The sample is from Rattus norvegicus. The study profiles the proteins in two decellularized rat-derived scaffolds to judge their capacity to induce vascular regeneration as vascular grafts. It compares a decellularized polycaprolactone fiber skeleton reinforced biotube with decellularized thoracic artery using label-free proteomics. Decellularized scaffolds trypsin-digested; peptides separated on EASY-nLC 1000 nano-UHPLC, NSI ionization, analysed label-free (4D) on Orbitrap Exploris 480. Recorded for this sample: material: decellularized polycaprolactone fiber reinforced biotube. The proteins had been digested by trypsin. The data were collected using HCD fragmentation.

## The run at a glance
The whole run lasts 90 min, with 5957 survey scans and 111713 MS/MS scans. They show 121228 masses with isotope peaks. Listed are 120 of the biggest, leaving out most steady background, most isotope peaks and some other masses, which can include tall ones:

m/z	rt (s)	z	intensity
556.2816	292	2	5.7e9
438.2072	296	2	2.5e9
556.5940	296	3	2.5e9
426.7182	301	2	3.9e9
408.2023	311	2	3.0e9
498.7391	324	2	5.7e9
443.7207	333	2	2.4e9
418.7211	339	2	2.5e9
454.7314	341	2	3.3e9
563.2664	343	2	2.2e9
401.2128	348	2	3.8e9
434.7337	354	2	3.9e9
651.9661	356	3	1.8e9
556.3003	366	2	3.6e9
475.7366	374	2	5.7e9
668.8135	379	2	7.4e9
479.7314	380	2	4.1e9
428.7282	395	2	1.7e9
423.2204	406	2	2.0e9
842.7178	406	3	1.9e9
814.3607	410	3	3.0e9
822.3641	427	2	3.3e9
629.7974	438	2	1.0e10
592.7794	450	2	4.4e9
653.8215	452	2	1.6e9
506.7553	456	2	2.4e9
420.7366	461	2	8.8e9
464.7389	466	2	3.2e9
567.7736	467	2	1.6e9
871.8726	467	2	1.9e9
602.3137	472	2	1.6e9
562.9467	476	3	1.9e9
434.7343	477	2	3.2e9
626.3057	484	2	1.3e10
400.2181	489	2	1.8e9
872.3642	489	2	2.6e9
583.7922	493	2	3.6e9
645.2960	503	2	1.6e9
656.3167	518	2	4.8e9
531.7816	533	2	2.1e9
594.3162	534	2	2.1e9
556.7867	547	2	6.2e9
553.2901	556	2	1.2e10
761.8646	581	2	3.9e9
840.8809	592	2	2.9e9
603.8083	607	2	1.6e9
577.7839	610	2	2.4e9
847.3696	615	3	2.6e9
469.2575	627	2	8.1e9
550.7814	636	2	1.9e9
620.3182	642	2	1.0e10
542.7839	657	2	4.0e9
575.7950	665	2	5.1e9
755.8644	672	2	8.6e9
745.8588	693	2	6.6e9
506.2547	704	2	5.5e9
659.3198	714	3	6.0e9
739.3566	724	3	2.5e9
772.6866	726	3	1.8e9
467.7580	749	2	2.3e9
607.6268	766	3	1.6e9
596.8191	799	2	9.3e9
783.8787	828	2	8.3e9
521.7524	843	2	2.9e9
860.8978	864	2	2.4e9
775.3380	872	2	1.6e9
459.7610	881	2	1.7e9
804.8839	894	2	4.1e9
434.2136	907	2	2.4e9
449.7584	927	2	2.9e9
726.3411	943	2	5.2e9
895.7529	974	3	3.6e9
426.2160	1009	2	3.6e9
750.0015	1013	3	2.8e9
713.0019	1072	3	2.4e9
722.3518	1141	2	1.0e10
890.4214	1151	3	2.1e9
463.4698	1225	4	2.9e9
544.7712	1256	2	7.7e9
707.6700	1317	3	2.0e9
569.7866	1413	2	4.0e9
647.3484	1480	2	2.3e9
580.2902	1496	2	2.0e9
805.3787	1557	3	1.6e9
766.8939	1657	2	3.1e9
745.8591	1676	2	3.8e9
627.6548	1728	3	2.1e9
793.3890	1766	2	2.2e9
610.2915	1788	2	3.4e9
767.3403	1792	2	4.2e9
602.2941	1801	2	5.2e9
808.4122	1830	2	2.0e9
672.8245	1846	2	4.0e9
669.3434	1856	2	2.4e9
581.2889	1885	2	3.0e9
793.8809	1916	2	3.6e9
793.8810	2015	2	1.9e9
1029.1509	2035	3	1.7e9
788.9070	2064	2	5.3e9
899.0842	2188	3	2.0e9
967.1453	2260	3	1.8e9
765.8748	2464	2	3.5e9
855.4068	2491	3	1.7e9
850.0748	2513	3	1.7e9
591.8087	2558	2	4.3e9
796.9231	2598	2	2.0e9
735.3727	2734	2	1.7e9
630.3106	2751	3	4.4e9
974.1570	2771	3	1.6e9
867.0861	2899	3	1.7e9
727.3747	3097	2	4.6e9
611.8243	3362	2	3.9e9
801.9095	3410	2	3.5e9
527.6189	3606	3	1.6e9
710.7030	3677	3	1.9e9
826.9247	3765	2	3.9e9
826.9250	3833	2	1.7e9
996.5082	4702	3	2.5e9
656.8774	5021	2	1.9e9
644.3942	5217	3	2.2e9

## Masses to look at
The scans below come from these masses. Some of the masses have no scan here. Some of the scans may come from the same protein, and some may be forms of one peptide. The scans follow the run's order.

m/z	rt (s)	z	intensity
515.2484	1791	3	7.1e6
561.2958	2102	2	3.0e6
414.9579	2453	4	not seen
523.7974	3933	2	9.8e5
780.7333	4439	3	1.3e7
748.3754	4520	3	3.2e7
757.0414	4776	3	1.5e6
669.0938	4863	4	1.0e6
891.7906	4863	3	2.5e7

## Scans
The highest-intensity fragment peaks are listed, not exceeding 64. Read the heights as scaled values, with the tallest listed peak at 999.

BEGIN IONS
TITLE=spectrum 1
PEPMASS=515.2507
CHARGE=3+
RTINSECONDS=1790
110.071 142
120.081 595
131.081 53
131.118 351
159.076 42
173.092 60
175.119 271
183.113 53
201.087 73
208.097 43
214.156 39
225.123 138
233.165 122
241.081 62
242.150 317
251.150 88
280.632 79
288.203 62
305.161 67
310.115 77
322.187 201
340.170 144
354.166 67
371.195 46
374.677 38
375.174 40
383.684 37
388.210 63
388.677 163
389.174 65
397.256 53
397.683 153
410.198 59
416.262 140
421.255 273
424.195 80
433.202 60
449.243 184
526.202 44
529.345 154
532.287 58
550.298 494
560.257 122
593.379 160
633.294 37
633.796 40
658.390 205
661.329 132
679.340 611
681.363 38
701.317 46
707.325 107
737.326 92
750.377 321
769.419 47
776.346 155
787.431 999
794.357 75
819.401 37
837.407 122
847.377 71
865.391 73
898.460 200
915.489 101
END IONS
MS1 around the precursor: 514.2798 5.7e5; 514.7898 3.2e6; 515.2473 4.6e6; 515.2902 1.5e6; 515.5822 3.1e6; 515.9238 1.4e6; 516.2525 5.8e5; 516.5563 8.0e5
Peptide: LHHGDFSAEEVFR
Confidence in the match: high, 90%
Other possibilities: nothing close
Fragment matches:
imm(H) 110.071
imm(F) 120.081
int. SA-CO 131.081
int. SA 159.076
int. AE-CO 173.092
y1 175.119
int. AE 201.087
b2 251.150
b5^2 280.632
y2-NH3 305.161
int. HGD 310.115
y2 322.187
y5^2 340.170
b6^2 354.166
b3 388.210
b7-H2O^2 388.677
b7^2 397.683
y3 421.255
b8-H2O^2 424.195
b8^2 433.202
y4-H2O 532.287
y4 550.298
b5 560.257
y5-H2O 661.329
y5 679.340
b6 707.325
y6 750.377
b7-H2O 776.346
b7 794.357
y7-H2O 819.401
y7 837.407
b8-H2O 847.377
b8 865.391

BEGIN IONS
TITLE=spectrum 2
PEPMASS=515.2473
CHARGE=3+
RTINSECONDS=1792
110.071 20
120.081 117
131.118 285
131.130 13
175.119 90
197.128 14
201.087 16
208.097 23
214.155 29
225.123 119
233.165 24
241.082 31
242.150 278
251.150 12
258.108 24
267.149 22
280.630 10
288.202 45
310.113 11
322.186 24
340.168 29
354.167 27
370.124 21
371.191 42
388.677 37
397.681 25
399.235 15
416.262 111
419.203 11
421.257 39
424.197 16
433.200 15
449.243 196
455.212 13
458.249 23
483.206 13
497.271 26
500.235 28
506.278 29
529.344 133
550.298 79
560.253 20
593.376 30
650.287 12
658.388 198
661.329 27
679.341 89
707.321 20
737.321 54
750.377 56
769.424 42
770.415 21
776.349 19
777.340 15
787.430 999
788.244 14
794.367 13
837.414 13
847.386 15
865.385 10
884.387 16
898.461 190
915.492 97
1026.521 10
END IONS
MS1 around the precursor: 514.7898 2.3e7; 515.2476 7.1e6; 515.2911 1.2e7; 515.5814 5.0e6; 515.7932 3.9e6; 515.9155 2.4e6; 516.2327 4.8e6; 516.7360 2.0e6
Same precursor as scan 1 and at about the same time. The peaks in common include scan 1's y1, y2, y3, y4, y5, y5^2, y6 and y7.
Peptide: LHHGDFSAEEVFR
Confidence in the match: very high, 99%
Other possibilities: nothing close
Fragment matches:
imm(H) 110.071
imm(F) 120.081
y1 175.119
b2 251.150
b5^2 280.630
int. HGD 310.113
y2 322.186
y5^2 340.168
b6^2 354.167
b7-H2O^2 388.677
b7^2 397.681
y7^2 419.203
y3 421.257
b8-H2O^2 424.197
b8^2 433.200
y4 550.298
b5 560.253
y5-H2O 661.329
y5 679.341
b6 707.321
y6 750.377
b7-H2O 776.349
b7 794.367
y7 837.414
b8-H2O 847.386
b8 865.385

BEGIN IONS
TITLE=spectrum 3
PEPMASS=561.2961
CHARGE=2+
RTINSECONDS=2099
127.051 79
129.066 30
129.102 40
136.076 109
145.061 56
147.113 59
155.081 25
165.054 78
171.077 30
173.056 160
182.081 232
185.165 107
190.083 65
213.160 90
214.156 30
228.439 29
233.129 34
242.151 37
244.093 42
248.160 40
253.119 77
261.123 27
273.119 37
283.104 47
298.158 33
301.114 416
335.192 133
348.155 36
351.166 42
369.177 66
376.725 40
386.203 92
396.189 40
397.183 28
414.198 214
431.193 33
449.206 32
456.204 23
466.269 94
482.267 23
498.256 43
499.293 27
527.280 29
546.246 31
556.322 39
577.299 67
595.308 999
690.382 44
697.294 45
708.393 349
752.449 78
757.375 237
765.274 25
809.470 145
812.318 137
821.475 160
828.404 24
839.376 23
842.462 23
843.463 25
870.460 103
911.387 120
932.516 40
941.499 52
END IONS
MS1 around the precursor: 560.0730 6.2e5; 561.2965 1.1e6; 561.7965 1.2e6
Peptide: GDQLIPYSTK
Confidence in the match: very high, 99%
Other possibilities: nothing close
Fragment matches:
y1-H2O 129.102
imm(Y) 136.076
a2 145.061
y1 147.113
b2 173.056
int. QL-CO 214.156
int. PY-CO 233.129
int. QL 242.151
int. DQ 244.093
y2 248.160
int. PY 261.123
a3 273.119
b3-H2O 283.104
y5^2 298.158
b3 301.114
y3 335.192
int. PYS 348.155
a4 386.203
b4-H2O 396.189
b4 414.198
y8-H2O^2 466.269
y4 498.256
b5 527.280
y5-H2O 577.299
y5 595.308
y6-H2O 690.382
y6 708.393
y7 821.475
y8-NH3 932.516

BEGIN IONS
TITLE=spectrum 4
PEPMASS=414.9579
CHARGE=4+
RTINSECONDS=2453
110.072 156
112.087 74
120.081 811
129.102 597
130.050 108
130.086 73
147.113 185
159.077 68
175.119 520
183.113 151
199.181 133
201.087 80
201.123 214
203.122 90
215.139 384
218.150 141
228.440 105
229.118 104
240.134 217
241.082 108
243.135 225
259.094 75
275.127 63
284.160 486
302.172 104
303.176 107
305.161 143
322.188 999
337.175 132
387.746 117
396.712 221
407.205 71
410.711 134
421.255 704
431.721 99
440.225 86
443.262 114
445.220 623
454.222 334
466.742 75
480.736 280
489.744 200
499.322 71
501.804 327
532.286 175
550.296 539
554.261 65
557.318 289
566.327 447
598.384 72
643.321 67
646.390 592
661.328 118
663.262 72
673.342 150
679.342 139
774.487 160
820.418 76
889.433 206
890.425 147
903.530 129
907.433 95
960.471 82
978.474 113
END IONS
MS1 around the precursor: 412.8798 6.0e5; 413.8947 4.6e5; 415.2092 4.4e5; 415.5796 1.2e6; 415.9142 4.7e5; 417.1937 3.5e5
Against scan 1, the neutral mass is about 113.07 Da heavier. Recurring here: scan 1's y1, y2, y3, y4 and y5. Shifted by that mass, divided by the ion's charge: scan 1's b5 to 673.342 (b6 here), b5^2 to 337.175 (b6^2 here), b6^2 to 410.711 (b7^2 here), b7 to 907.433 (b8 here), b7^2 to 454.222 (b8^2 here).
Peptide: LLHHGDFSAEEVFR
Confidence in the match: very high, 99%
Other possibilities: nothing close
Fragment matches:
imm(H) 110.072
imm(R-NH3) 112.087
imm(F) 120.081
int. SA 159.077
y1 175.119
a2 199.181
int. AE 201.087
int. EV-CO 201.123
int. EV 229.118
int. EE-H2O 241.082
int. EE 259.094
int. HH 275.127
y2-NH3 305.161
y2 322.188
b6^2 337.175
b7^2 410.711
y3 421.255
b8-H2O^2 445.220
b8^2 454.222
b9-H2O^2 480.736
b9^2 489.744
y4-H2O 532.286
y4 550.296
b10^2 554.261
y5-H2O 661.328
b6 673.342
y5 679.342
b7 820.418
b8-H2O 889.433
b8 907.433
b9-H2O 960.471
b9 978.474

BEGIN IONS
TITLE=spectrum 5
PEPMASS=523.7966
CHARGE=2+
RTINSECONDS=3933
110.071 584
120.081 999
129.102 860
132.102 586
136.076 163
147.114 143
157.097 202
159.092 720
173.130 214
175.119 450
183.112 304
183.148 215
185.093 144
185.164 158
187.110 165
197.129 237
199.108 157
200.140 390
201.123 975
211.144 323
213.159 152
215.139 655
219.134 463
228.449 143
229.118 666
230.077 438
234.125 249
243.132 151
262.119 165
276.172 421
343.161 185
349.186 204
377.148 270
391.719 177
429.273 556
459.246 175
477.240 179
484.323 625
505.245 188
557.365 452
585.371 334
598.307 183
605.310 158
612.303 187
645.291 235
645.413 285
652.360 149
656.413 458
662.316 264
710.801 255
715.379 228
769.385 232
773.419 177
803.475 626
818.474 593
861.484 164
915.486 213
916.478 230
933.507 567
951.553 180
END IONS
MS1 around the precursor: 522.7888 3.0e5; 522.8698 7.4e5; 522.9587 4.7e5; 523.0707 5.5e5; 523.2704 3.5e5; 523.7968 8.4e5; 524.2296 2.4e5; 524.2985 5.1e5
Peptide: IDNFKPLSL
Confidence in the match: very high, 99%
Other possibilities: nothing close
Fragment matches:
imm(F) 120.081
y1 132.102
a2 201.123
y2 219.134
b2 229.118
b3 343.161
b6-H2O^2 349.186
int. DNF 377.148
y4 429.273
y5 557.365
b6 715.379
y7 818.474
b8 915.486
y8-NH3 916.478
y8 933.507

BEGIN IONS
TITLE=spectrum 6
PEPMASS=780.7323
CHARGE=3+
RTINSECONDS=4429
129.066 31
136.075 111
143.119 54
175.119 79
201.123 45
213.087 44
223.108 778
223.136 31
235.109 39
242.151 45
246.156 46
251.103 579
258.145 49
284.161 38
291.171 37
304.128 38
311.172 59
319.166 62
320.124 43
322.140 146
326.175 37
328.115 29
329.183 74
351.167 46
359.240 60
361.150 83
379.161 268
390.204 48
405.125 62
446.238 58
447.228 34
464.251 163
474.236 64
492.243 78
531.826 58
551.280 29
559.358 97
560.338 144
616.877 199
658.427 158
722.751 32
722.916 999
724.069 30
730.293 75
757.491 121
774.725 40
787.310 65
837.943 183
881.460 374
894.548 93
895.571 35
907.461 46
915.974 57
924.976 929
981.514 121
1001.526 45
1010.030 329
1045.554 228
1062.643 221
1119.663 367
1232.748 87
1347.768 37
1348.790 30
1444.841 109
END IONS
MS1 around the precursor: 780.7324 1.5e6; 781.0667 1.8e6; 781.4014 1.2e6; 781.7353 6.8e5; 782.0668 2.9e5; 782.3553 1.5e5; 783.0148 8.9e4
Peptide: SYAGLSSDDPDLGPAHVVTVIAR
Confidence in the match: very high, 99%
Other possibilities: nothing close
Fragment matches:
int. AG 129.066
imm(Y) 136.075
y1 175.119
int. LS 201.123
int. DP 213.087
a2 223.108
int. YA 235.109
int. AGL 242.151
y2 246.156
b2 251.103
int. GLS 258.145
b3-H2O 304.128
b3 322.140
int. DDP 328.115
int. AGLS 329.183
a4 351.167
y3 359.240
b4-H2O 361.150
b4 379.161
int. SSDD 405.125
a5 464.251
b5-H2O 474.236
b5 492.243
y10^2 531.826
int. PDLGPA 551.280
y5 559.358
y11^2 560.338
y12^2 616.877
y6 658.427
y14^2 722.916
y7 757.491
parent-H2O^3 774.725
y16^2 837.943
y17^2 881.460
y8 894.548
y18-H2O^2 915.974
y18^2 924.976
y19^2 981.514
y20-NH3^2 1001.526
y20^2 1010.030
y21^2 1045.554
y10 1062.643
y11 1119.663
y12 1232.748
y13 1347.768
y14 1444.841

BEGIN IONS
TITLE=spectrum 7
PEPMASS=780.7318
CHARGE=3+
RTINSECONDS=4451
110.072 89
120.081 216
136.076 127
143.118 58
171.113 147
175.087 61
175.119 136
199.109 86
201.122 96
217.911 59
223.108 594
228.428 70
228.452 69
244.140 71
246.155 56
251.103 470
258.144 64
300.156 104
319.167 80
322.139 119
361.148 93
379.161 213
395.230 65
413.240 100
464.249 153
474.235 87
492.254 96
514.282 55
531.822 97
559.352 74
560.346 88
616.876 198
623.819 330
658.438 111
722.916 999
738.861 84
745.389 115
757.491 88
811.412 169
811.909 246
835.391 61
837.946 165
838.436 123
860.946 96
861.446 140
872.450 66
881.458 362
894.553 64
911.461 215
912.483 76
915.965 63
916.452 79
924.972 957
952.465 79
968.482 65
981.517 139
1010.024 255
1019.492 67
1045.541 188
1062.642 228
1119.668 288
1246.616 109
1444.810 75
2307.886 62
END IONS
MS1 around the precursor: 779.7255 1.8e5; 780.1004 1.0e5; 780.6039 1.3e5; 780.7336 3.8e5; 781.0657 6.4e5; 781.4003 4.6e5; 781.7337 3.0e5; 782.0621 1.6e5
The same precursor as scan 6 and at about the same time. Shared peaks include scan 6's y14, y14^2, y16^2, y17^2, y18^2, y19^2, y20^2 and y21^2.
Peptide: SYAGLSSDDPDLGPAHVVTVIAR
Confidence in the match: very high, 99%
Other possibilities: nothing close
Fragment matches:
imm(H) 110.072
imm(Y) 136.076
int. GL-CO 143.118
int. GL 171.113
y1 175.119
int. LS 201.122
a2 223.108
y2 246.155
b2 251.103
int. GLS 258.144
b3 322.139
b4-H2O 361.148
b4 379.161
b5-H2O 474.235
y10^2 531.822
y5 559.352
y12^2 616.876
y14^2 722.916
y7 757.491
y16^2 837.946
y17-H2O^2 872.450
y17^2 881.458
y8 894.553
y18-H2O^2 915.965
y18-NH3^2 916.452
y18^2 924.972
y19^2 981.517
y20^2 1010.024
y21^2 1045.541
y10 1062.642
y11 1119.668
y14 1444.810

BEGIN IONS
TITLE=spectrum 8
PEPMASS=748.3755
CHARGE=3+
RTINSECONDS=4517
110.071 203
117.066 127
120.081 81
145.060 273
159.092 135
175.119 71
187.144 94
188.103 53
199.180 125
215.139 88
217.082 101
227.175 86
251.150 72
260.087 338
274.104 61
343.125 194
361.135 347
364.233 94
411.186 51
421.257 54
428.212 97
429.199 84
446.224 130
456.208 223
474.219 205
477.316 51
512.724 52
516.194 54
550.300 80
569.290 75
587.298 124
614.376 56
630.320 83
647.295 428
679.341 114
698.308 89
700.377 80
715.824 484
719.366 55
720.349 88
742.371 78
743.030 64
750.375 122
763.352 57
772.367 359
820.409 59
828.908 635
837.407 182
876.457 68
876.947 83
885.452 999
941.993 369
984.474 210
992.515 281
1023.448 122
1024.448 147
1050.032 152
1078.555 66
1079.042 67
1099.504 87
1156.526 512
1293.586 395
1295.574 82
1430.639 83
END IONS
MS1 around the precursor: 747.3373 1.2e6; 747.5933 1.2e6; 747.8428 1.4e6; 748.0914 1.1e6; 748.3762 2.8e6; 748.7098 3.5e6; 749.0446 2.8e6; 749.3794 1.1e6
Against scan 4, this peptide measures about 586.30 Da heavier. The peaks in common include that scan's y1, y3, y4 and y5. Shifted by that mass, divided by the ion's charge: scan 4's b6^2 to 630.320 (b12^2 here).
Peptide: SGDTLLLLHHGDFSAEEVFR
Confidence in the match: very high, 99%
Other possibilities: nothing close
Fragment matches:
imm(H) 110.071
a2 117.066
imm(F) 120.081
b2 145.060
y1 175.119
int. TL-CO 187.144
int. LL-CO 199.180
int. TL 215.139
int. DT 217.082
int. LL 227.175
int. LH 251.150
b3 260.087
int. GDT 274.104
b4-H2O 343.125
b4 361.135
int. LLH 364.233
y3 421.257
int. AEEV 429.199
a5 446.224
b5-H2O 456.208
b5 474.219
int. LLLH 477.316
y4 550.300
b6-H2O 569.290
b6 587.298
b12^2 630.320
y11^2 647.295
y5 679.341
y12^2 715.824
y19^3 719.366
parent-H2O^3 742.371
y6 750.375
y13^2 772.367
y14^2 828.908
y7 837.407
y15^2 885.452
y16^2 941.993
y8 984.474
y17^2 992.515
y18^2 1050.032
y9 1099.504
y10 1156.526
y11 1293.586
y12 1430.639

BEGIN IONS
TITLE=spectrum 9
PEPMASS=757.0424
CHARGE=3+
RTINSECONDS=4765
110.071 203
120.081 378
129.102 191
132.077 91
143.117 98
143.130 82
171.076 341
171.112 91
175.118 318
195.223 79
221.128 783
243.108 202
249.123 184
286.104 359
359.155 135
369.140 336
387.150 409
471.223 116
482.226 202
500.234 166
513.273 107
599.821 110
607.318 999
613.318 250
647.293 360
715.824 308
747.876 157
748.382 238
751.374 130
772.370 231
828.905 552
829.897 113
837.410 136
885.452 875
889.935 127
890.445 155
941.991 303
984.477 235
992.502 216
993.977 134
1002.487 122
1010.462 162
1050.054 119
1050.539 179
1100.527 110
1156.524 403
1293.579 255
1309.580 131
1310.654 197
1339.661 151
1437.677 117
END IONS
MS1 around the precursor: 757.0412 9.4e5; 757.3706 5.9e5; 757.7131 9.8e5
Compared with scan 8, this peptide measures about 26.00 Da heavier. Shared peaks include that scan's y10, y11, y11^2, y12^2, y13^2, y14^2, y15^2 and y16^2.
Peptide: [Delta:H(2)C(2)]-SGDTLLLLHHGDFSAEEVFR
Confidence in the match: moderate, 80%
Other possibilities: nothing close
Fragment matches:
imm(H) 110.071
imm(F) 120.081
b2 171.076
y1 175.118
b3 286.104
a4 359.155
b4-H2O 369.140
b4 387.150
b5-H2O 482.226
b5 500.234
b6 613.318
y11^2 647.293
y12^2 715.824
parent-NH3^3 751.374
y13^2 772.370
y14^2 828.905
y7 837.410
y15^2 885.452
y16^2 941.991
y8 984.477
y10 1156.524
y11 1293.579

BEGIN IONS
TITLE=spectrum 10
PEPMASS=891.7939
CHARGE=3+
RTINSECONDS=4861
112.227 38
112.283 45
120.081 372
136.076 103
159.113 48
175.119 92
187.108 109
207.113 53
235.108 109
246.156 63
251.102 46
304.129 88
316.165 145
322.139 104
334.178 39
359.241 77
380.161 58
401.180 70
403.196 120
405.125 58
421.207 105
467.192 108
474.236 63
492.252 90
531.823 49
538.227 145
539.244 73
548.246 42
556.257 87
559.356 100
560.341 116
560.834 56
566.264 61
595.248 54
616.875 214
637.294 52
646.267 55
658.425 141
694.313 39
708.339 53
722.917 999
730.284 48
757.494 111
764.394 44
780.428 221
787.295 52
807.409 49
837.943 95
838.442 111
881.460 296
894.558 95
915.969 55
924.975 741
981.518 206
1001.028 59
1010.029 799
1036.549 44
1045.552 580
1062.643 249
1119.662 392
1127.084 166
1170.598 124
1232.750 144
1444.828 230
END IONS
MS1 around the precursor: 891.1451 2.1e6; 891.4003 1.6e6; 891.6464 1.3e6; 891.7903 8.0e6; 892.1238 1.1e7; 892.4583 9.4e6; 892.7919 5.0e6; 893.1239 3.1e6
Relative to scan 6, the neutral mass is about 333.18 Da heavier. Shared peaks include scan 6's y14, y14^2, y16^2, y17^2, y18^2, y19^2, y20^2 and y21^2.
Peptide: VSFSYAGLSSDDPDLGPAHVVTVIAR
Confidence in the match: high, 90%
Other possibilities: nothing close
Fragment matches:
imm(F) 120.081
imm(Y) 136.076
a2 159.113
y1 175.119
b2 187.108
int. SF-CO 207.113
int. SF 235.108
y2 246.156
int. SY 251.102
int. SFS-H2O 304.129
b3-H2O 316.165
int. SFS 322.139
b3 334.178
y3 359.241
b4-H2O 403.196
int. SSDD 405.125
b4 421.207
y10^2 531.823
y5 559.356
y11^2 560.341
b5-H2O 566.264
y12^2 616.875
b6-H2O 637.294
y6 658.425
b7-H2O 694.313
y14^2 722.917
y7 757.494
y15^2 780.428
b8-H2O 807.409
y16^2 837.943
y16^2 M+1 838.442
y17^2 881.460
y8 894.558
y18-H2O^2 915.969
y18^2 924.975
y19^2 981.518
y20-H2O^2 1001.028
y20^2 1010.029
y21-H2O^2 1036.549
y21^2 1045.552
y10 1062.643
y11 1119.662
y22^2 1127.084
y23^2 1170.598
y12 1232.750
y14 1444.828

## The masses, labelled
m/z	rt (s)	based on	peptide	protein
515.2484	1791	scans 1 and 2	LHHGDFSAEEVFR	Tmem43
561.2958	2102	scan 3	GDQLIPYSTK	Tmem43
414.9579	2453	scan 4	LLHHGDFSAEEVFR	Tmem43
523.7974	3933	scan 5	IDNFKPLSL	Tmem43
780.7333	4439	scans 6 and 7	SYAGLSSDDPDLGPAHVVTVIAR	Tmem43
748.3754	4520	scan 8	SGDTLLLLHHGDFSAEEVFR	Tmem43
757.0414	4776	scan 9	[Delta:H(2)C(2)]-SGDTLLLLHHGDFSAEEVFR (uncertain)	Tmem43, if the peptide is right
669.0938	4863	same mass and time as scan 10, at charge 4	VSFSYAGLSSDDPDLGPAHVVTVIAR	Tmem43
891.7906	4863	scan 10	VSFSYAGLSSDDPDLGPAHVVTVIAR	Tmem43

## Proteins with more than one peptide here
- Scans 1, 2, 3, 4, 5, 6, 7, 8 and 10: 7 peptides of Transmembrane protein 43 (Tmem43, Q5XIP9). These scans cover residues 200-208, 241-266 and 269-298 of its 400 residues. Scan 9 may belong here too.